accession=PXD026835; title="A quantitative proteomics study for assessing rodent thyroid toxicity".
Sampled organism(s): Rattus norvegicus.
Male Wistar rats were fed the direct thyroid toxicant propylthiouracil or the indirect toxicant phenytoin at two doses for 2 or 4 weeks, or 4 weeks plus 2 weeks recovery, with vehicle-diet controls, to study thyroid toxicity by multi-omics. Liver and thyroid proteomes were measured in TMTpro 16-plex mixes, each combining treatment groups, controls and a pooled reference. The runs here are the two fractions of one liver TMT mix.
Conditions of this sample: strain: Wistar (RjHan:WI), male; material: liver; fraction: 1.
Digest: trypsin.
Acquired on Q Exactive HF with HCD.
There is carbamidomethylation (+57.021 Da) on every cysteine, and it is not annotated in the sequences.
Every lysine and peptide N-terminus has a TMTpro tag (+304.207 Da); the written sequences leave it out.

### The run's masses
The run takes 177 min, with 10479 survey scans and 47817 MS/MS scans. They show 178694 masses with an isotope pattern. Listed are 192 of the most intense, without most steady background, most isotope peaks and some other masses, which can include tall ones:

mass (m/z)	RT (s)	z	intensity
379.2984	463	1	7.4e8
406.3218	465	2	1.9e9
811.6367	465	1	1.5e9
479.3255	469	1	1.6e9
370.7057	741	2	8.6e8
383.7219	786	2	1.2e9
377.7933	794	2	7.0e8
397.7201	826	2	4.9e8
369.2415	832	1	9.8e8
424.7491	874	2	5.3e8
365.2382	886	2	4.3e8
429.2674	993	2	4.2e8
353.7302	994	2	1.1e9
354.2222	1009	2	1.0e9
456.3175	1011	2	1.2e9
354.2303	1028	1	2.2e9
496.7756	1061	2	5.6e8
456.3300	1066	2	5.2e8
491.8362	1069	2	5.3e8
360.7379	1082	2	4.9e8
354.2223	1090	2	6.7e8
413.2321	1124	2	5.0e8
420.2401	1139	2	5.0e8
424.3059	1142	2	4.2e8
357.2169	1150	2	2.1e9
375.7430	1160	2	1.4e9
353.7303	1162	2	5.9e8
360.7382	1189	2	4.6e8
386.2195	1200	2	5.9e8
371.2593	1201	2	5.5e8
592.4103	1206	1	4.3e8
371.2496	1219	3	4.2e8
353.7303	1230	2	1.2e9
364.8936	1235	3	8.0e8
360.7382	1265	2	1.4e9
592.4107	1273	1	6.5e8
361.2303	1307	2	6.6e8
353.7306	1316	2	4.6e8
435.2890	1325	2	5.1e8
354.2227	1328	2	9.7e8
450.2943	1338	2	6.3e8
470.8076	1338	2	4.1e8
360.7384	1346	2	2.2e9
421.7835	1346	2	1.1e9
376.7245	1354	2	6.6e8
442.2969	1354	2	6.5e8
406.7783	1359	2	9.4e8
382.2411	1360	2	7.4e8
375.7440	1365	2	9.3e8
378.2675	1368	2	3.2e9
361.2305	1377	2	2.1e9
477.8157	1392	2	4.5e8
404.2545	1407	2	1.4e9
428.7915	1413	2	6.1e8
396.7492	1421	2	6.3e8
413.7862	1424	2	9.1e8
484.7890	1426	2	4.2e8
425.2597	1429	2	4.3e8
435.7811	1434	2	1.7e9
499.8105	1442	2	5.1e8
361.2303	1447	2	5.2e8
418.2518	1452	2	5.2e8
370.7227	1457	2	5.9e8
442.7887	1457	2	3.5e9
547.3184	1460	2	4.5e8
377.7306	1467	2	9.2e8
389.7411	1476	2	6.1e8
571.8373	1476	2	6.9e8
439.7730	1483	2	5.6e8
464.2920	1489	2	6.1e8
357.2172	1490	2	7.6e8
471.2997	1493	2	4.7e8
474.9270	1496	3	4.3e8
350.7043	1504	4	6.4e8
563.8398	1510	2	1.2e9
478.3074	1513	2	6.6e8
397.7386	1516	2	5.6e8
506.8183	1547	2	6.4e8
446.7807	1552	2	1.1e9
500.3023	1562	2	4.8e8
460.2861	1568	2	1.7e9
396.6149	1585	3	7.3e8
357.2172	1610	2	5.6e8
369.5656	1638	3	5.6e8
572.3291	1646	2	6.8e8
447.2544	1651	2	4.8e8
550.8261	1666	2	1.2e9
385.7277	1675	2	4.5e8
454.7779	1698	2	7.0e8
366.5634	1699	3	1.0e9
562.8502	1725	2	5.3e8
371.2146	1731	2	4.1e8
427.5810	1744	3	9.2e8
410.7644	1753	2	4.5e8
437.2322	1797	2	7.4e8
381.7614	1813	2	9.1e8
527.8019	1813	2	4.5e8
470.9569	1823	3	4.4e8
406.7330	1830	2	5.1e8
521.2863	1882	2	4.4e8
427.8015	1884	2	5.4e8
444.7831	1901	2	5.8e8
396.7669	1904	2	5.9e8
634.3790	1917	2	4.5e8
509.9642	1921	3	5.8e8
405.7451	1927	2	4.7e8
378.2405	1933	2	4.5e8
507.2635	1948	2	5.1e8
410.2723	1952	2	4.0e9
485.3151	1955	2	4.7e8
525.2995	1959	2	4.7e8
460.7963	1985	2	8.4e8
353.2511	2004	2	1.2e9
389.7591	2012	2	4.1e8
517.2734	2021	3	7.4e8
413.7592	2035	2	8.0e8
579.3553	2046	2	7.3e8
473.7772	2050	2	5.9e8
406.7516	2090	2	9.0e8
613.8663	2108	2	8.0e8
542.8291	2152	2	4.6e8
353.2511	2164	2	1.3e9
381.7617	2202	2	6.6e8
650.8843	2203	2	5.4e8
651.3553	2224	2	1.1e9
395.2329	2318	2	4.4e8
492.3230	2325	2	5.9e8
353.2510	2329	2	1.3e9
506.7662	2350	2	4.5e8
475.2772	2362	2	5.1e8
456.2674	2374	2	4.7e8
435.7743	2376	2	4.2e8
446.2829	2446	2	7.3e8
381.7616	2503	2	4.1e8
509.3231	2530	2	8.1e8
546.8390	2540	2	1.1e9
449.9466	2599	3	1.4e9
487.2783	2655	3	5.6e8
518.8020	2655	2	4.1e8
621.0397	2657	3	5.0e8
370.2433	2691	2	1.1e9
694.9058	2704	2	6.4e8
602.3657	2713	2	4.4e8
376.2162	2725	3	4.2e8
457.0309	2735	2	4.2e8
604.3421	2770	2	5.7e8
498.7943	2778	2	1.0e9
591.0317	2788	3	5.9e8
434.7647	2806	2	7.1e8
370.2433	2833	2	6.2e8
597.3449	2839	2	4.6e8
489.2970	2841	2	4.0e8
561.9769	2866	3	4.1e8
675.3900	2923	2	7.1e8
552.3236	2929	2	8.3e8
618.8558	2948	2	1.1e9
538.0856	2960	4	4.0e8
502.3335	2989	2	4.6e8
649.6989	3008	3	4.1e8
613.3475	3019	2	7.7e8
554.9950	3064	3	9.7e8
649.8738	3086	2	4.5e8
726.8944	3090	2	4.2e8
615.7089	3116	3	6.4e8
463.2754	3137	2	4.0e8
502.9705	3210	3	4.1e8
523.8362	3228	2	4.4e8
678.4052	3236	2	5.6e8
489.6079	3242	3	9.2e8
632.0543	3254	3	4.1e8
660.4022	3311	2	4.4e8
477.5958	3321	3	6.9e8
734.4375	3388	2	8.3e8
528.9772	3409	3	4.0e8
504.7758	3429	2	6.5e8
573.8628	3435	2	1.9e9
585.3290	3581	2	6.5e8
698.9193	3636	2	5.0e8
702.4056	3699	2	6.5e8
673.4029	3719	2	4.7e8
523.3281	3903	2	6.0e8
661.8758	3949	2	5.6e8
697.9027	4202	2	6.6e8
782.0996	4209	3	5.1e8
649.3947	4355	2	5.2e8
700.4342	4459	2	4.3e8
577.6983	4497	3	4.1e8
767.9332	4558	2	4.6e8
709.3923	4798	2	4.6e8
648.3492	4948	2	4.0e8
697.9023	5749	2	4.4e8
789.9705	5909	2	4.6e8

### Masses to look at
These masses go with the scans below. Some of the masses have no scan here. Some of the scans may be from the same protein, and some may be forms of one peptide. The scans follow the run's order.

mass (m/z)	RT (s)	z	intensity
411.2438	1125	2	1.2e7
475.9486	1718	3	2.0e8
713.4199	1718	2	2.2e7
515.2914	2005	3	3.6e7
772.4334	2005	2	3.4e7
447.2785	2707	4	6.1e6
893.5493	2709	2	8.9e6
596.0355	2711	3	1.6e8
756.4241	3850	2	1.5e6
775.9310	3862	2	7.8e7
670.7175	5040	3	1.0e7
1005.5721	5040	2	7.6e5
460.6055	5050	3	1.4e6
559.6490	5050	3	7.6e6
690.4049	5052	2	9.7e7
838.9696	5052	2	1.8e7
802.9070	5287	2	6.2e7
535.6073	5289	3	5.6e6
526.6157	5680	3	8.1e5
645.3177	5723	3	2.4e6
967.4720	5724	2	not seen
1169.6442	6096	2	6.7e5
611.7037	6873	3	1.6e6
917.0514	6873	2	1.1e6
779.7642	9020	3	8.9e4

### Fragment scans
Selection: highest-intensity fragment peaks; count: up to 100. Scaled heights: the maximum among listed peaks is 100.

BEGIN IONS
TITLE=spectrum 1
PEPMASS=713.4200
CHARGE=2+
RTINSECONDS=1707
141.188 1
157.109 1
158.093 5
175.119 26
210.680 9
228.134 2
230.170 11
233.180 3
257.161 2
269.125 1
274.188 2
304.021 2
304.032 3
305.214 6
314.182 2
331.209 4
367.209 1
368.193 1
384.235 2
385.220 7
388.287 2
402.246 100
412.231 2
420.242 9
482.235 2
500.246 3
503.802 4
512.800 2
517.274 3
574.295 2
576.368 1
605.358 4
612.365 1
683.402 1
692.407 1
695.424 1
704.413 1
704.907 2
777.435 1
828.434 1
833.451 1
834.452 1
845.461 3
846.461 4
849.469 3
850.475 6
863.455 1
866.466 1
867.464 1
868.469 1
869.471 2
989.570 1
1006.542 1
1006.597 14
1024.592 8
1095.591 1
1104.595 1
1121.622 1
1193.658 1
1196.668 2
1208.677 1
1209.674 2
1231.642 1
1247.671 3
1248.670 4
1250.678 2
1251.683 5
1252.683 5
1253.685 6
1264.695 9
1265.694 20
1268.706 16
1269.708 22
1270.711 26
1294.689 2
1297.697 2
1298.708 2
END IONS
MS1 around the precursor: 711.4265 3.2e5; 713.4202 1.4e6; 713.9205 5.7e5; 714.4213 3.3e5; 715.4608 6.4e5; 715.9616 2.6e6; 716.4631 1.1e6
Best match: DKGDAGVR
Confidence: very high, 99%
Alternative assignments: none found
Assignments: y1-H2O+ (157.11), y1-NH3+ (158.09), y1+ (175.12), int. AGV (228.13), y2-NH3+ (257.16), y2+ (274.19), tag ion (305.21), y3-NH3+ (314.18), y3+ (331.21), y4-H2O+ (384.24), y4-NH3+ (385.22), y4+ (402.25), b1+ (420.24), y5-NH3+ (500.25), y7++ (503.80), b4++ (512.80), y5+ (517.27), y6+ (574.30), int. KGD (605.36), precursor-H2O++ (704.41), precursor-NH3++ (704.91), y7-NH3+ (989.57), y7+ (1006.60), b4+ (1024.59)

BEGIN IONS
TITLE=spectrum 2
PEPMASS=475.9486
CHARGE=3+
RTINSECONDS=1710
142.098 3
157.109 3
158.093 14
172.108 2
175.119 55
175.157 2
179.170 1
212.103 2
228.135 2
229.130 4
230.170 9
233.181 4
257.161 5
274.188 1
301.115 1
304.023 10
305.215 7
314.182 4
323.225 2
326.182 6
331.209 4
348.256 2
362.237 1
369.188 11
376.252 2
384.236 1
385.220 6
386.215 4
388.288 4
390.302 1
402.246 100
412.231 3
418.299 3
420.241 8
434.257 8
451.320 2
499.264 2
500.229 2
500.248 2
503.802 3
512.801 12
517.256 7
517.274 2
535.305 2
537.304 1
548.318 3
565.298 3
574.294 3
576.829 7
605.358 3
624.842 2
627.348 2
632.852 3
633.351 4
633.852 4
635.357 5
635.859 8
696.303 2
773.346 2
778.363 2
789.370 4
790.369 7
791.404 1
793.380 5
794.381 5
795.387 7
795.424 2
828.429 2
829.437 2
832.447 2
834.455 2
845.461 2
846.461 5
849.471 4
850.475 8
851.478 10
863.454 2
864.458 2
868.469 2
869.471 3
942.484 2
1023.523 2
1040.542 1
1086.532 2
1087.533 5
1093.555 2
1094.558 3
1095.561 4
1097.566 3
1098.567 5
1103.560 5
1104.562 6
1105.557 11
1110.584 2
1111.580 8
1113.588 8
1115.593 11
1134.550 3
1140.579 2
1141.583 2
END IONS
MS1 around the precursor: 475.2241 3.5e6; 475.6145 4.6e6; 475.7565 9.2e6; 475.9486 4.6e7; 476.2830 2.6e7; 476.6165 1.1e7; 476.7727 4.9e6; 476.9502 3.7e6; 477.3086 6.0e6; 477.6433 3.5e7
The same neutral mass as scan 1, at another charge and at about the same time. Shared peaks include that scan's b4++, y1+, y2+, y3+, y4+, y5+, y6+ and y7++.
Best match: DKGDAGVR
Confidence: very high, 99%
Alternative assignments: none found
Assignments: y1-H2O+ (157.11), y1-NH3+ (158.09), y1+ (175.12), int. AGV (228.14), y2-NH3+ (257.16), y2+ (274.19), int. GDAG (301.12), tag ion (305.22), y3-NH3+ (314.18), y3+ (331.21), y4-H2O+ (384.24), y4-NH3+ (385.22), y4+ (402.25), b1+ (420.24), y5-H2O+ (499.26), y5-NH3+ (500.25), y7++ (503.80), b4++ (512.80), y5+ (517.27), b5++ (548.32), y6+ (574.29), b6++ (576.83), int. KGD (605.36)

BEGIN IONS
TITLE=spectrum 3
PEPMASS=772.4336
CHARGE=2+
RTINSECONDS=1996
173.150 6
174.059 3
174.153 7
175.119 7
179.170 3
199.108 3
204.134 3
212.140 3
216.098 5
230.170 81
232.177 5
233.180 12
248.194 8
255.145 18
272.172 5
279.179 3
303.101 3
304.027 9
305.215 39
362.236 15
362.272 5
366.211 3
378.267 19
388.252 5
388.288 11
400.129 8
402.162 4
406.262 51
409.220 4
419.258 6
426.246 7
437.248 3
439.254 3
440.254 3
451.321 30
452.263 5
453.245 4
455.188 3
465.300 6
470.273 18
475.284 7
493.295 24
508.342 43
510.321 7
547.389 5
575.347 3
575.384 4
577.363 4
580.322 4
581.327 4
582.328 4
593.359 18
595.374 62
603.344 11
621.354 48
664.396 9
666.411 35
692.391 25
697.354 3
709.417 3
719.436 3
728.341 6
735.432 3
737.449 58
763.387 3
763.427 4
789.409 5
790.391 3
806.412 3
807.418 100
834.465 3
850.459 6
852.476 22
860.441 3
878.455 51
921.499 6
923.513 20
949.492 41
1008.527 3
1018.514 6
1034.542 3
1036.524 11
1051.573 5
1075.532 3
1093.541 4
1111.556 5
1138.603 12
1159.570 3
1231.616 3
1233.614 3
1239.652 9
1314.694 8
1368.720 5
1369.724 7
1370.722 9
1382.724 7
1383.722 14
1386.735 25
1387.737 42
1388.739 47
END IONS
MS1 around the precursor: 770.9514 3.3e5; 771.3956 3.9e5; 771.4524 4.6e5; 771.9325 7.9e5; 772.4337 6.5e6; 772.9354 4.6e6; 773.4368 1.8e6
Best match: TSQADAASGK
Confidence: very high, 99%
Alternative assignments: none found
Assignments: int. SQ (216.10), tag ion (305.22), a1+ (378.27), int. SQAD (402.16), b1+ (406.26), y1+ (451.32), a2+ (465.30), b2-H2O+ (475.28), b2+ (493.30), y2+ (508.34), y3-H2O+ (577.36), a3+ (593.36), y3+ (595.37), b3-H2O+ (603.34), b3+ (621.35), a4+ (664.40), y4+ (666.41), b4+ (692.39), y5-H2O+ (719.44), y5+ (737.45), precursor-H2O++ (763.43), b5-H2O+ (789.41), b5-NH3+ (790.39), b5+ (807.42), y6-H2O+ (834.47), a6+ (850.46), y6+ (852.48), b6-H2O+ (860.44), b6+ (878.46), a7+ (921.50), y7+ (923.51), b7+ (949.49), a8+ (1008.53), b8-H2O+ (1018.51), y8-NH3+ (1034.54), b8+ (1036.52), y8+ (1051.57), b9-H2O+ (1075.53), b9+ (1093.54), y9+ (1138.60)

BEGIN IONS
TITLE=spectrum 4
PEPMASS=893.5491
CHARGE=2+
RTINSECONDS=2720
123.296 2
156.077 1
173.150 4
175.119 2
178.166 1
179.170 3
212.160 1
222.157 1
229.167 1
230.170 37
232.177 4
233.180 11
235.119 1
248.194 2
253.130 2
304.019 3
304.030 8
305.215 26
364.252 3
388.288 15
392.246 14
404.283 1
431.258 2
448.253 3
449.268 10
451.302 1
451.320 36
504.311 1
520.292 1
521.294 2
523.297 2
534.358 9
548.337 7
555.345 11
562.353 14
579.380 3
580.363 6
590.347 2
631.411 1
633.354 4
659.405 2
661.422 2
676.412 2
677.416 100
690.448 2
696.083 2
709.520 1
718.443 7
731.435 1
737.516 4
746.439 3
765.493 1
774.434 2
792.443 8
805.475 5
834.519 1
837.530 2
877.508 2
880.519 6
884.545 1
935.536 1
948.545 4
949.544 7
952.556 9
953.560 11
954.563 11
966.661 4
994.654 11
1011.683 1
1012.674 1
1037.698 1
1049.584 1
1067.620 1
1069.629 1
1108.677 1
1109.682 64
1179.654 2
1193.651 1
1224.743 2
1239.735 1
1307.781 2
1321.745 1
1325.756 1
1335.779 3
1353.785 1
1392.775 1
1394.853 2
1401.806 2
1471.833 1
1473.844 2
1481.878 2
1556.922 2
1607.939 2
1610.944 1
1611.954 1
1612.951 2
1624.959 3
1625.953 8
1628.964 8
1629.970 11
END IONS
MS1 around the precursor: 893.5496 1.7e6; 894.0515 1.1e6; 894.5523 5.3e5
Best match: SGLKDPEK
Confidence: very high, 99%
Alternative assignments: none found
Assignments: tag ion (305.22), a1+ (364.25), b1+ (392.25), b2-H2O+ (431.26), b2+ (449.27), y1+ (451.32), a3+ (534.36), int. KD (548.34), b5++ (555.35), b3+ (562.35), y2+ (580.36), y3-H2O+ (659.41), int. LKD (661.42), y3+ (677.42), int. GLKD (718.44), y4-H2O+ (774.43), y4+ (792.44), precursor-H2O++ (884.55), a4+ (966.66), b4+ (994.65), b5+ (1109.68), y5+ (1224.74), a7+ (1307.78), b7+ (1335.78), y7+ (1394.85)

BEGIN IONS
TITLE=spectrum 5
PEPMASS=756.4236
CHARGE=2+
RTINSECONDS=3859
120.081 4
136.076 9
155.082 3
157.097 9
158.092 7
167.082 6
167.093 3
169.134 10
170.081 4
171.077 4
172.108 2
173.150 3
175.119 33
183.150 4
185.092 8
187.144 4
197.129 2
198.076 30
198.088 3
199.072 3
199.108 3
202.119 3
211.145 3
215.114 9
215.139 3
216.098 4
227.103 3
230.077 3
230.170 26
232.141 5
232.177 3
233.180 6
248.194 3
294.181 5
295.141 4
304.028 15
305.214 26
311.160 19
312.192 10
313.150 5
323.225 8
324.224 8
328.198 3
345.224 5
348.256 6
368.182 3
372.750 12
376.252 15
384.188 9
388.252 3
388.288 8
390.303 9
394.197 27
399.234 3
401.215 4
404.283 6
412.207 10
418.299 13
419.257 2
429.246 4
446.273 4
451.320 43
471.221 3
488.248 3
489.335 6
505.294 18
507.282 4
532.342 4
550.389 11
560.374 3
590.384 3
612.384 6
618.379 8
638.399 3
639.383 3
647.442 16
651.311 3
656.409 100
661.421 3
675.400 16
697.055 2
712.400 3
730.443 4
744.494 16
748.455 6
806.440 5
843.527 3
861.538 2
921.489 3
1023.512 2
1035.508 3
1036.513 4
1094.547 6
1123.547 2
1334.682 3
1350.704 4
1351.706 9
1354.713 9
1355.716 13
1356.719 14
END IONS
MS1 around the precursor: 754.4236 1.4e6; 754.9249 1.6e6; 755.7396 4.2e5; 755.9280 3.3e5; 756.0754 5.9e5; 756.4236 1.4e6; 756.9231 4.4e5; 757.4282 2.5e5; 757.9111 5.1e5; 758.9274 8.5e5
Best match: IAATSLYSPER
Confidence: very high, 99%
Alternative assignments: none found
Assignments: imm. Y (136.08), y1-NH3+ (158.09), y1+ (175.12), tag ion (305.21), y3-NH3+ (384.19), a1+ (390.30), y3+ (401.22), b1+ (418.30), y4-NH3+ (471.22), y4+ (488.25), b2+ (489.34), b3+ (560.37), y5+ (651.31), b4+ (661.42), b5-H2O+ (730.44), b5+ (748.46), b6-H2O+ (843.53), b6+ (861.54), y9+ (1023.51), y10+ (1094.55)

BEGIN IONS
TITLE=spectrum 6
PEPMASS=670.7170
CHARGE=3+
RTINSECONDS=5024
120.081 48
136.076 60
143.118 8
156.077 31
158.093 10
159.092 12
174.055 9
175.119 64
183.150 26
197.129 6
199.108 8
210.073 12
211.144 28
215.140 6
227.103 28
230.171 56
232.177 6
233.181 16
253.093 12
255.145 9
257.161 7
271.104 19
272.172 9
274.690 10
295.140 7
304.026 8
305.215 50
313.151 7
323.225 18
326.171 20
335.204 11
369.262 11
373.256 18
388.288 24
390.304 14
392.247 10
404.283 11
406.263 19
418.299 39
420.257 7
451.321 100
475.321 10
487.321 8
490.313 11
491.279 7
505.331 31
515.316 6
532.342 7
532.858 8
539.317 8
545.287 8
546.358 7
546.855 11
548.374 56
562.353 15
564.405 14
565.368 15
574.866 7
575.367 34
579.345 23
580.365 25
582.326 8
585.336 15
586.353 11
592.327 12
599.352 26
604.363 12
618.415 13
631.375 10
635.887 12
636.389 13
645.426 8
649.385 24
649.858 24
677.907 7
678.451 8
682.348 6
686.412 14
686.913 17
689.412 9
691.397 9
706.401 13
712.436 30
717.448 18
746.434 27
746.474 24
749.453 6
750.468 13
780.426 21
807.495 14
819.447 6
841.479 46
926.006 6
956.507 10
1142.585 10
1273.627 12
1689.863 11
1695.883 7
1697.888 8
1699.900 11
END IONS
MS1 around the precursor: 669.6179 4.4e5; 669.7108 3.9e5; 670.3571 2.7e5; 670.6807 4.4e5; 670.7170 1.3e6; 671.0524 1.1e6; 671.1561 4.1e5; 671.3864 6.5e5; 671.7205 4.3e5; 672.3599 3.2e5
Best match: KMWDELPEVVR
Confidence: very high, 99%
Alternative assignments: none found
Assignments: y1-NH3+ (158.09), imm. W (159.09), y1+ (175.12), y2-NH3+ (257.16), tag ion (305.22), b1++ (369.26), y3+ (373.26), y5-NH3+ (582.33), b4++ (585.34), y5+ (599.35), b5++ (649.86), b6++ (706.40), y6+ (712.44), b8++ (819.45), y7+ (841.48), y8+ (956.51), y9+ (1142.59), y10+ (1273.63)

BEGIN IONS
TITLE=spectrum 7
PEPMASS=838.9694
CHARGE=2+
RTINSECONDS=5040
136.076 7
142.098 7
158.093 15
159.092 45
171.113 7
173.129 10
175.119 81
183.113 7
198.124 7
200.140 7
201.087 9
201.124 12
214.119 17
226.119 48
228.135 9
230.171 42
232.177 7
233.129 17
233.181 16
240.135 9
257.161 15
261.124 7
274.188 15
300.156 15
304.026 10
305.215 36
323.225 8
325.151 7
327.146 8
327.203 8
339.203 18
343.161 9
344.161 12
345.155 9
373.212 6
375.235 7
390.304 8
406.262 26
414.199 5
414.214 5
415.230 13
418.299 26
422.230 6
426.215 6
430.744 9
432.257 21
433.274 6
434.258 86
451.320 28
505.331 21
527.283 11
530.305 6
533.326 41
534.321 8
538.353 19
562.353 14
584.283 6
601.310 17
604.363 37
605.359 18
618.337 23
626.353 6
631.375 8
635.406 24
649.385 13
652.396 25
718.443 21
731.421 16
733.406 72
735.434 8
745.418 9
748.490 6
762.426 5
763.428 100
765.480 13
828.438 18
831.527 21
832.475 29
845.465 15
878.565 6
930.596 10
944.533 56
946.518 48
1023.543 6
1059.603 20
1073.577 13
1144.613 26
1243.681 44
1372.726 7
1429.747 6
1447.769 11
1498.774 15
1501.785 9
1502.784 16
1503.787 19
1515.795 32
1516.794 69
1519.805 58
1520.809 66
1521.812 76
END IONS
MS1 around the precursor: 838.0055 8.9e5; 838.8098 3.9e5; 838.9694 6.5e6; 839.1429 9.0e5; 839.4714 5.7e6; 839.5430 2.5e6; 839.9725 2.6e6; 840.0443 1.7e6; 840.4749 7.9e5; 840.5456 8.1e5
Best match: EVAEVNLWGTVR
Confidence: very high, 99%
Alternative assignments: none found
Assignments: y1-NH3+ (158.09), imm. W (159.09), y1+ (175.12), y2-NH3+ (257.16), y2+ (274.19), int. VAE (300.16), tag ion (305.22), int. EVN-H2O (325.15), int. WGT-H2O (327.15), int. VNL (327.20), int. EVN (343.16), int. WGT (345.16), y3+ (375.24), a1+ (406.26), int. AEVN (414.20), int. NLW (414.21), y4-NH3+ (415.23), y4+ (432.26), b1+ (434.26), a2+ (505.33), b2+ (533.33), y5-NH3+ (601.31), b3+ (604.36), y5+ (618.34), y6+ (731.42), b4+ (733.41), y7-NH3+ (828.44), b5+ (832.48), y7+ (845.47), y8+ (944.53), b6+ (946.52), b7+ (1059.60), y9+ (1073.58), y10+ (1144.61), y11+ (1243.68)

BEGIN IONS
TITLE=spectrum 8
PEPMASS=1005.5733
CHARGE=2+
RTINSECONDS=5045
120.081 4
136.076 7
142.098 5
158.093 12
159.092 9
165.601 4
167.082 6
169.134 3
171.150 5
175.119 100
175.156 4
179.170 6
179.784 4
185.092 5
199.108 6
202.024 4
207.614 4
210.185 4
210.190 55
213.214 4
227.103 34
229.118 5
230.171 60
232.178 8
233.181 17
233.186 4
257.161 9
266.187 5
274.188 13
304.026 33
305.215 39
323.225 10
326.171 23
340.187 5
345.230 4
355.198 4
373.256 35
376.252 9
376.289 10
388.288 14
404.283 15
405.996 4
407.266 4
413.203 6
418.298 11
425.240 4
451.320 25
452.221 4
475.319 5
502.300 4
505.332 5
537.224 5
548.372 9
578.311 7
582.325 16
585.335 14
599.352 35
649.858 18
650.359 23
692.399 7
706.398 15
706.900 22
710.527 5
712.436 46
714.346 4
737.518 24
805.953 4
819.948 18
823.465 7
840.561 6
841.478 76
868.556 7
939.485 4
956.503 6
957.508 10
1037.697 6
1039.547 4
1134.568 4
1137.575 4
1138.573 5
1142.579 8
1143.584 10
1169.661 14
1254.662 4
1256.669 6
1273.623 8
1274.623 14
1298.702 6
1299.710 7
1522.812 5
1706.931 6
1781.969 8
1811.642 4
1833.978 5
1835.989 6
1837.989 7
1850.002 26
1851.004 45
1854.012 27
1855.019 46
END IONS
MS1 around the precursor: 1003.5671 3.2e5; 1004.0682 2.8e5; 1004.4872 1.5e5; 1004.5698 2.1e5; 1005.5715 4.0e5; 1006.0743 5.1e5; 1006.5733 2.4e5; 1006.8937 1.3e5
Same neutral mass as scan 6, at another charge and at about the same time. Shared peaks include scan 6's y1+, y3+, y5+, y6+, y7+, y8+, y9+ and y10+.
Best match: KMWDELPEVVR
Confidence: very high, 99%
Alternative assignments: none found
Assignments: y1-NH3+ (158.09), imm. W (159.09), y1+ (175.12), y2-NH3+ (257.16), y2+ (274.19), tag ion (305.22), int. PEV (326.17), int. ELP (340.19), y3+ (373.26), int. PEVV (425.24), y4+ (502.30), y5-NH3+ (582.33), y5+ (599.35), b5++ (649.86), b5++ isotope (650.36), b6++ (706.40), b6++ isotope (706.90), y6+ (712.44), b1+ (737.52), y7-H2O+ (823.47), a2+ (840.56), y7+ (841.48), b2+ (868.56), y8-NH3+ (939.49), y8+ (956.50), y9+ (1142.58), y9+ isotope (1143.58), b4+ (1169.66), y10+ (1273.62), b5+ (1298.70), b5+ isotope (1299.71)

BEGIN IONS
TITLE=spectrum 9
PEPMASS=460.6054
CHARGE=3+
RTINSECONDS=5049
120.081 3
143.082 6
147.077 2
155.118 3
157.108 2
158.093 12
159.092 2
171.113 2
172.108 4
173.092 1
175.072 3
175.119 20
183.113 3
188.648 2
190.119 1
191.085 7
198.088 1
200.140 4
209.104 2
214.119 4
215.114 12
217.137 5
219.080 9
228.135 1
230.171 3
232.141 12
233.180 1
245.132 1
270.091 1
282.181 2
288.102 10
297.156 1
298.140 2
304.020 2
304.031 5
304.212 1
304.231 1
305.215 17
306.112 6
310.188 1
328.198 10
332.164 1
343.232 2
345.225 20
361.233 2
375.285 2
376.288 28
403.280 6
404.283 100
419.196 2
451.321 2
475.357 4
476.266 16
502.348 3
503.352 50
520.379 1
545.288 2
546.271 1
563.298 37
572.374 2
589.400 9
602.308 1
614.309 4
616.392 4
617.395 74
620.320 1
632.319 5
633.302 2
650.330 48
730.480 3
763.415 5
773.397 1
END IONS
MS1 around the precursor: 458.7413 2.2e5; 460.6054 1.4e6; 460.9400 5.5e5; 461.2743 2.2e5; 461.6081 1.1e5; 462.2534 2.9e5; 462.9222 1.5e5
Best match: VVNISSMLGR
Confidence: very high, 99%
Alternative assignments: none found
Assignments: int. SS-CO (147.08), y1-H2O+ (157.11), y1-NH3+ (158.09), int. LG (171.11), int. SS (175.07), y1+ (175.12), int. SM-CO (191.09), int. NI-CO (200.14), int. VN (214.12), y2-NH3+ (215.11), int. ML-CO (217.14), int. SM (219.08), int. NI (228.14), y2+ (232.14), int. ML (245.13), int. SSM-H2O (288.10), tag ion (305.22), int. SSM (306.11), y3-NH3+ (328.20), int. SML (332.16), y3+ (345.23), a1+ (376.29), b1+ (404.28), int. ISSM (419.20), a2+ (475.36), y4+ (476.27), b2+ (503.35), y5-H2O+ (545.29), y5-NH3+ (546.27), y5+ (563.30), a3+ (589.40), b3+ (617.40), y6-H2O+ (632.32), y6-NH3+ (633.30), y6+ (650.33), b4+ (730.48), y7+ (763.42)

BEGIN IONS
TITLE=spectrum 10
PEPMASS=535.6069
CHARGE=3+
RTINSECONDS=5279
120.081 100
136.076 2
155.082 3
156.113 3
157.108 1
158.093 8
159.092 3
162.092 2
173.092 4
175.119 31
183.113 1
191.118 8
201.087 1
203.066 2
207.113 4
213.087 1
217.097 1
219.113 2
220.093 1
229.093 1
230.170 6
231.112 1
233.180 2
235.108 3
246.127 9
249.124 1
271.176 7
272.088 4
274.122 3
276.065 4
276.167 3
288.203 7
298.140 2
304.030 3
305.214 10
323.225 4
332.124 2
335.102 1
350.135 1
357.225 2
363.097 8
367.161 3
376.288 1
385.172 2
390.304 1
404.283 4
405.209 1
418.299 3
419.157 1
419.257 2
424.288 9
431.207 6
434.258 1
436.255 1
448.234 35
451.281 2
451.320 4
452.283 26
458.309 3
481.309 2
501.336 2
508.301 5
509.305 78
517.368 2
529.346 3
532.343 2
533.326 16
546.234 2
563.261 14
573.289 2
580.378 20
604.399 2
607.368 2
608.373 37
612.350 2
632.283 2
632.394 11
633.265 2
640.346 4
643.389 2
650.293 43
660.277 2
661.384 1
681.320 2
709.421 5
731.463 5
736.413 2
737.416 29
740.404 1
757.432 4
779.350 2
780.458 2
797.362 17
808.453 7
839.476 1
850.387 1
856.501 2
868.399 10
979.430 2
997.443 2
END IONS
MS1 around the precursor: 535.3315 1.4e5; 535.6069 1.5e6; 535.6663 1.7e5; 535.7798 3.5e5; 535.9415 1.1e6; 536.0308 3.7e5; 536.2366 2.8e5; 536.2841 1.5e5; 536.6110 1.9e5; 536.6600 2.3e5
Best match: FGVEAFSDCLR
Confidence: very high, 99%
Alternative assignments: none found
Assignments: imm. F (120.08), y1-H2O+ (157.11), y1-NH3+ (158.09), int. EA-CO (173.09), y1+ (175.12), int. AF-CO (191.12), int. EA (201.09), int. SD (203.07), int. FS-CO (207.11), int. FS-H2O (217.10), int. AF (219.11), int. FS (235.11), int. CL-CO (246.13), y2-NH3+ (271.18), int. CL (274.12), int. DC (276.07), y2+ (288.20), tag ion (305.21), int. FSD-H2O (332.12), int. FSD (350.14), int. SDC (363.10), a1+ (424.29), y3-NH3+ (431.21), y3+ (448.23), b1+ (452.28), a2+ (481.31), b2+ (509.31), y4-NH3+ (546.23), y4+ (563.26), a3+ (580.38), b3+ (608.37), y5-H2O+ (632.28), y5-NH3+ (633.27), y5+ (650.29), a4+ (709.42), b4+ (737.42), y6-H2O+ (779.35), a5+ (780.46), y6+ (797.36), b5+ (808.45), y7-H2O+ (850.39), y7+ (868.40), y8-H2O+ (979.43), y8+ (997.44)

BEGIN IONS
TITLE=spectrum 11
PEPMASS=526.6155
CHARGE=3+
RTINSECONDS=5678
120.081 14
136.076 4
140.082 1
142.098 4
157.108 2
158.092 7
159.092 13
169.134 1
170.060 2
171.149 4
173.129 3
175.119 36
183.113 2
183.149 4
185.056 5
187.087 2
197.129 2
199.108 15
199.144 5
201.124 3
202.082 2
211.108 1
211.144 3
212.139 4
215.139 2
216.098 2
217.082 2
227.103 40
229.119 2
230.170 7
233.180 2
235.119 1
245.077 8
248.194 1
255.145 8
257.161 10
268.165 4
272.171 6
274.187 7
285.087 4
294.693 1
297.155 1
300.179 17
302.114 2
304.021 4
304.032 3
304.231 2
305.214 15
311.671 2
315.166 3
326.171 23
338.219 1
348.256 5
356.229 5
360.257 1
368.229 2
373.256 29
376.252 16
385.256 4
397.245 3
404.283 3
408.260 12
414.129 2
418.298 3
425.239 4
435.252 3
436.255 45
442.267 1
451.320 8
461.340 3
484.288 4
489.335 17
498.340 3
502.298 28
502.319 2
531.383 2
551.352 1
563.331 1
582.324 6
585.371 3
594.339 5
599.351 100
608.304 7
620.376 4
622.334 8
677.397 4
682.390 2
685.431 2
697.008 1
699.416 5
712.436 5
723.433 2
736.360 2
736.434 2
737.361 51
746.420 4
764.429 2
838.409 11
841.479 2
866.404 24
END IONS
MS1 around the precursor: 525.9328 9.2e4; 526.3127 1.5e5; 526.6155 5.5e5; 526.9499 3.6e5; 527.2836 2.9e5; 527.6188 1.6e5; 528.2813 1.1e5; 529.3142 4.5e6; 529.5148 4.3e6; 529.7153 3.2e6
Against scan 6, this peptide measures about 432.30 Da lighter. Recurring here: that scan's y1+, y3+, y5+, y6+ and y7+.
Best match: MWDELPEVVR
Confidence: very high, 99%
Alternative assignments: none found
Assignments: y1-H2O+ (157.11), y1-NH3+ (158.09), imm. W (159.09), int. VV-CO (171.15), y1+ (175.12), int. LP-CO (183.15), int. PE-CO (199.11), int. VV (199.14), int. EV-CO (201.12), int. EV-H2O (211.11), int. LP (211.14), int. DE-CO (217.08), int. PE (227.10), int. EV (229.12), int. DE (245.08), y2-NH3+ (257.16), y2+ (274.19), y5++ (300.18), int. WD (302.11), tag ion (305.21), int. PEV (326.17), y3-NH3+ (356.23), y3+ (373.26), a1+ (408.26), int. PEVV (425.24), b1+ (436.26), y4-H2O+ (484.29), y4+ (502.30), y5-NH3+ (582.32), a2+ (594.34), y5+ (599.35), b2+ (622.33), y6+ (712.44), b3+ (737.36), a4+ (838.41), y7+ (841.48), b4+ (866.40)

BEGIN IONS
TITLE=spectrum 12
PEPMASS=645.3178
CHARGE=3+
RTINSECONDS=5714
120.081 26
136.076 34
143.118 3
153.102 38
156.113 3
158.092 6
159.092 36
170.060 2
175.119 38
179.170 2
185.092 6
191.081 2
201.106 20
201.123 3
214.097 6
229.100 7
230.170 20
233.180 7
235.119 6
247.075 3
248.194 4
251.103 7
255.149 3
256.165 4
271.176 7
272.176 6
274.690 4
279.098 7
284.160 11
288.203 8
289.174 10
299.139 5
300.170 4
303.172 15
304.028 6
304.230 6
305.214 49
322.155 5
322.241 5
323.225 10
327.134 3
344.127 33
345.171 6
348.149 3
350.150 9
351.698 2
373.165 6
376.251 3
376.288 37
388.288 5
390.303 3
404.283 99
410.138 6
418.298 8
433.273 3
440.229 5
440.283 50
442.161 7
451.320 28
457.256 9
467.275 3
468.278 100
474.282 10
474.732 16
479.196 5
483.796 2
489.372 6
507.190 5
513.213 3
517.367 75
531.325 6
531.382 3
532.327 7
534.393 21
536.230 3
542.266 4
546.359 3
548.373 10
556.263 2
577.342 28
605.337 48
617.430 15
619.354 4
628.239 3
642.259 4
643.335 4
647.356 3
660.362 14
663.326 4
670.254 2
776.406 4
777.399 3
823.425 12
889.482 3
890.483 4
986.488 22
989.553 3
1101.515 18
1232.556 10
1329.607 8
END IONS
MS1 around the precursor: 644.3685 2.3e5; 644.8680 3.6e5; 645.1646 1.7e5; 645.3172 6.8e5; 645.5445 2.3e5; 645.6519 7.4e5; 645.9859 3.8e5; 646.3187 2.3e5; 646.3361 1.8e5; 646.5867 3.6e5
Best match: YHPMDYYWWLR
Confidence: very high, 99%
Alternative assignments: none found
Assignments: imm. Y (136.08), y1-NH3+ (158.09), imm. W (159.09), y1+ (175.12), y2-NH3+ (271.18), y2+ (288.20), b2++ (303.17), tag ion (305.21), int. PMD (344.13), b3++ (351.70), int. MDY (410.14), a1+ (440.28), int. DYY (442.16), y3-NH3+ (457.26), b1+ (468.28), y3+ (474.28), b5++ (474.73), int. PMDY (507.19), int. YYW (513.21), int. YWW (536.23), b6++ (556.26), a2+ (577.34), b2+ (605.34), int. DYYW (628.24), y4-NH3+ (643.34), y4+ (660.36), int. PMDYY (670.25), y5+ (823.43), y6+ (986.49), y7+ (1101.52), y8+ (1232.56), y9+ (1329.61)

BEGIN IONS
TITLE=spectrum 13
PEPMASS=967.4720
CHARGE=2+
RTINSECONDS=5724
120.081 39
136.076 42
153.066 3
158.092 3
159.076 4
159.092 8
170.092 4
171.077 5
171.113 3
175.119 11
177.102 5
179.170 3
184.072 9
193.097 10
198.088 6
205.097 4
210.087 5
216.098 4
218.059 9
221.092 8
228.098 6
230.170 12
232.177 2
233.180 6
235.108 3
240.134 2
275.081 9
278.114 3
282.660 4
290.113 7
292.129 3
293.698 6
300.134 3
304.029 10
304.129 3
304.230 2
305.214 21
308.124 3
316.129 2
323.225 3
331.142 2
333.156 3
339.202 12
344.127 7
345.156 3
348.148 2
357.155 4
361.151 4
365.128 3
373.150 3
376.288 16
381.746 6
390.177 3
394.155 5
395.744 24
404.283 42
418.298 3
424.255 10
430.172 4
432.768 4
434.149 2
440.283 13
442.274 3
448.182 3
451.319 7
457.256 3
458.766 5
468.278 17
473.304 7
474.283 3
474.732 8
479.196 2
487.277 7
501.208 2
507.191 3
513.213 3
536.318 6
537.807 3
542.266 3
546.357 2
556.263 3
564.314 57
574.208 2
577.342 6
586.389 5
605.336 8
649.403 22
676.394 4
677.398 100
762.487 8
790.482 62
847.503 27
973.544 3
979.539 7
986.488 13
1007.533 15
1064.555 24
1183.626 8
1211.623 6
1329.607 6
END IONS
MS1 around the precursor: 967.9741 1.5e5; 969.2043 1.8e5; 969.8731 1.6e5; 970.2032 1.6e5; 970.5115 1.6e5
The same neutral mass as scan 12, in a different charge state and at about the same time. The peaks in common include that scan's b1+, b2+, b5++, b6++, y1+, y3+, y6+ and y9+.
Best match: YHPMDYYWWLR
Confidence: high, 95%
Alternative assignments: none found
Assignments: imm. Y (136.08), y1-NH3+ (158.09), imm. W (159.09), y1+ (175.12), tag ion (305.21), a1+ (440.28), y3-NH3+ (457.26), b1+ (468.28), y3+ (474.28), b5++ (474.73), b6++ (556.26), a2+ (577.34), b2+ (605.34), y6+ (986.49), y9+ (1329.61)

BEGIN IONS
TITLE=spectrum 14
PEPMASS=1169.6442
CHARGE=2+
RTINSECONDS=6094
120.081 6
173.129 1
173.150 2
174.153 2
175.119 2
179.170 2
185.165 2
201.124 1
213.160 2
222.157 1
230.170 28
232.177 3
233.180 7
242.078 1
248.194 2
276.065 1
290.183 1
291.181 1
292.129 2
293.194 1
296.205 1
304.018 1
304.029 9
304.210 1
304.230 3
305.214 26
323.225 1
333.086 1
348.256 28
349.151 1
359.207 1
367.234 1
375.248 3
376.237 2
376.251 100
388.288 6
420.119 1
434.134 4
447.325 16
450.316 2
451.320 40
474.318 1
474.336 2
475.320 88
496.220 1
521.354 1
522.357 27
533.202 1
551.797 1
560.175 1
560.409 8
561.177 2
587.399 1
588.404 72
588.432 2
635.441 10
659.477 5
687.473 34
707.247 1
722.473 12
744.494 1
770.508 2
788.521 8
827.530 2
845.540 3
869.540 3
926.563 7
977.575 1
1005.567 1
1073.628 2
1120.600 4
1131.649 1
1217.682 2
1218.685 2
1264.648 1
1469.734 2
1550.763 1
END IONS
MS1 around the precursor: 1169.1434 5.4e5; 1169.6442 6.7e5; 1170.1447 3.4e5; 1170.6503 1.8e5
Best match: AVLVTGCDSGFGFSLAK with an M+1 precursor
Confidence: very high, 99%
Alternative assignments: none found
Assignments: imm. F (120.08), int. VT-CO (173.13), int. VL-CO (185.17), int. VT (201.12), int. VL (213.16), int. CD (276.07), int. SGF (292.13), tag ion (305.21), int. GCD (333.09), a1+ (348.26), int. SGFG (349.15), b1+ (376.25), int. GCDS (420.12), int. TGCD (434.13), a2+ (447.33), y1+ (451.32), b2+ (475.32), y2+ (522.36), a3+ (560.41), b3+ (588.40), y3+ (635.44), a4+ (659.48), b4+ (687.47), y4+ (722.47), b5-H2O+ (770.51), b5+ (788.52), b6-H2O+ (827.53), b6+ (845.54), y5+ (869.54), y6+ (926.56), a7+ (977.58), b7+ (1005.57), y7+ (1073.63), b8+ (1120.60), y9+ (1217.68), y9+ isotope (1218.69), b10+ (1264.65)

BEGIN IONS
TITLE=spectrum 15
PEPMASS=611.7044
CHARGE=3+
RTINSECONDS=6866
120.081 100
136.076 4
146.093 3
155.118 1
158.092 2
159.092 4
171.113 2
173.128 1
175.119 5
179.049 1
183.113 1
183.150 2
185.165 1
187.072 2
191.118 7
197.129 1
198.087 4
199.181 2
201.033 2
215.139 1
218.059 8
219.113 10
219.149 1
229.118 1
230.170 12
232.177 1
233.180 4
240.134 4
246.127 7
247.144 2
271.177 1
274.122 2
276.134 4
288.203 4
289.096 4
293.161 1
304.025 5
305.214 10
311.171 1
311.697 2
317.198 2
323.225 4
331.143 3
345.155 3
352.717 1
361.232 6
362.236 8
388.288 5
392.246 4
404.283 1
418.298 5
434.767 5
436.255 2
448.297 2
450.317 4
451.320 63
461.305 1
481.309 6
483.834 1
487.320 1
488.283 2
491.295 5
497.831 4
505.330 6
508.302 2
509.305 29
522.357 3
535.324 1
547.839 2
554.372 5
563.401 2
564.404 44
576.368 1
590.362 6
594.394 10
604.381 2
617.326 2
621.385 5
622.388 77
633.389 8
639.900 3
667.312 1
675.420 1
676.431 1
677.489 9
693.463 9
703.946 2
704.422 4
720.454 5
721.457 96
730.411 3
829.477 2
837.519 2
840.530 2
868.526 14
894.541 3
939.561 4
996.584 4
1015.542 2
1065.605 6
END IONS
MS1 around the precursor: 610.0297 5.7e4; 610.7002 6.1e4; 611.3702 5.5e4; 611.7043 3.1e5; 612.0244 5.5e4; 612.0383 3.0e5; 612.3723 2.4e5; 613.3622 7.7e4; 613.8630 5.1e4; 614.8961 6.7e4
Best match: GFLVFAGCLLK
Confidence: very high, 99%
Alternative assignments: none found
Assignments: imm. F (120.08), int. FA-CO (191.12), int. GC (218.06), int. FA (219.11), int. VF-CO (219.15), int. CL-CO (246.13), int. VF (247.14), int. CL (274.12), int. FAG (276.13), int. AGC (289.10), tag ion (305.21), int. GCL (331.14), b1+ (362.24), y1+ (451.32), a2+ (481.31), b2-H2O+ (491.30), b2+ (509.31), y2+ (564.40), a3+ (594.39), b3-H2O+ (604.38), b3+ (622.39), y3+ (677.49), a4+ (693.46), b4+ (721.46), y4+ (837.52), a5+ (840.53), b5+ (868.53), y5+ (894.54), b6+ (939.56), b7+ (996.58)

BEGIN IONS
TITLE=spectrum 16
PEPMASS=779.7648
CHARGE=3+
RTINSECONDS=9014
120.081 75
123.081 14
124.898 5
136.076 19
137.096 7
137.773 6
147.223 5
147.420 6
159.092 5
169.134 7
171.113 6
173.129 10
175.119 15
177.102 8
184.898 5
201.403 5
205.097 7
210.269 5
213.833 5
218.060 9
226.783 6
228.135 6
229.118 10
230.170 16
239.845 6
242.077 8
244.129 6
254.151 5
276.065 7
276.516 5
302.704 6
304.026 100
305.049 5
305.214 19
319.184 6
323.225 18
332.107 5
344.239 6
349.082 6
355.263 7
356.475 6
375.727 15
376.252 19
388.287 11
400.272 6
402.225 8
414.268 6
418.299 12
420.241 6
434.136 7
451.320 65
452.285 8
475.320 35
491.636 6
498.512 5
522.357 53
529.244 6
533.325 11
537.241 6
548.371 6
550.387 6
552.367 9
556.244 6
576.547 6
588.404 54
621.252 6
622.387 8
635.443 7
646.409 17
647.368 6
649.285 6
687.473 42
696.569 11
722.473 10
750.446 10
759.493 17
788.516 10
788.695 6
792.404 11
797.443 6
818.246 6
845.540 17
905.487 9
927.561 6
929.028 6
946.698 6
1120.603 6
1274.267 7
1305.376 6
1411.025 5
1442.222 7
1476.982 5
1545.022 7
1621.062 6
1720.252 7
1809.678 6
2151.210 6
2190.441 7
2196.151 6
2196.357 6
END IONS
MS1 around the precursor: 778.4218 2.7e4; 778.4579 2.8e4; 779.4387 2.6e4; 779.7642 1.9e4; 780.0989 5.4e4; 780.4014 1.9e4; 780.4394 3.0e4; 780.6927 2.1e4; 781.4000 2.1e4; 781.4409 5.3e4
Best match: AVLVTGCDSGFGFSLAK
Confidence: very high, 99%
Alternative assignments: none found
Assignments: imm. F (120.08), tag ion (305.21), b1+ (376.25), int. TGCD (434.14), y1+ (451.32), b2+ (475.32), y2+ (522.36), b3+ (588.40), y3+ (635.44), b4+ (687.47), y4+ (722.47), b5+ (788.52), b6+ (845.54), b8+ (1120.60)

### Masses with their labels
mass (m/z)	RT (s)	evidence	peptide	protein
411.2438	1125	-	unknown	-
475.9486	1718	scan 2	DKGDAGVR	Bdh1
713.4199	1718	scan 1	DKGDAGVR	Bdh1
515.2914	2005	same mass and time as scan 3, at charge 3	TSQADAASGK	Bdh1
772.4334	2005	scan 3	TSQADAASGK	Bdh1
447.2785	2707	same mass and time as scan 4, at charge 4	SGLKDPEK	Bdh1
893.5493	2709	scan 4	SGLKDPEK	Bdh1
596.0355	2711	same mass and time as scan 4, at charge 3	SGLKDPEK	Bdh1
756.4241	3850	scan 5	IAATSLYSPER	Bdh1
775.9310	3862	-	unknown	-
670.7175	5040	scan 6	KMWDELPEVVR	Bdh1
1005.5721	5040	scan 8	KMWDELPEVVR	Bdh1
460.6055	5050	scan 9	VVNISSMLGR	Bdh1
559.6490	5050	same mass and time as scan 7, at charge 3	EVAEVNLWGTVR	Bdh1
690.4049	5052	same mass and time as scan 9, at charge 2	VVNISSMLGR	Bdh1
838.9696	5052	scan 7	EVAEVNLWGTVR	Bdh1
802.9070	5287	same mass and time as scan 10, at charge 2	FGVEAFSDCLR	Bdh1
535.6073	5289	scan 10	FGVEAFSDCLR	Bdh1
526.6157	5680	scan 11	MWDELPEVVR	Bdh1
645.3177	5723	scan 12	YHPMDYYWWLR	Bdh1
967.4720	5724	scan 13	YHPMDYYWWLR	Bdh1
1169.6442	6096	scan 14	AVLVTGCDSGFGFSLAK with an M+1 precursor	Bdh1
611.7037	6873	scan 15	GFLVFAGCLLK	Bdh1
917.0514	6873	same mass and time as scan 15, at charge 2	GFLVFAGCLLK	Bdh1
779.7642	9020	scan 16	AVLVTGCDSGFGFSLAK	Bdh1

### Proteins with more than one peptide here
- Scans 1, 2, 3, 4, 5, 6, 7, 8, 9, 10, 11, 12, 13, 14, 15 and 16: 12 peptides of D-beta-hydroxybutyrate dehydrogenase, mitochondrial (Bdh1, P29147). These scans cover residues 47-73, 79-97, 129-136, 163-174, 190-199, 213-223, 242-252, 259-269 and 315-325 of its 343 residues.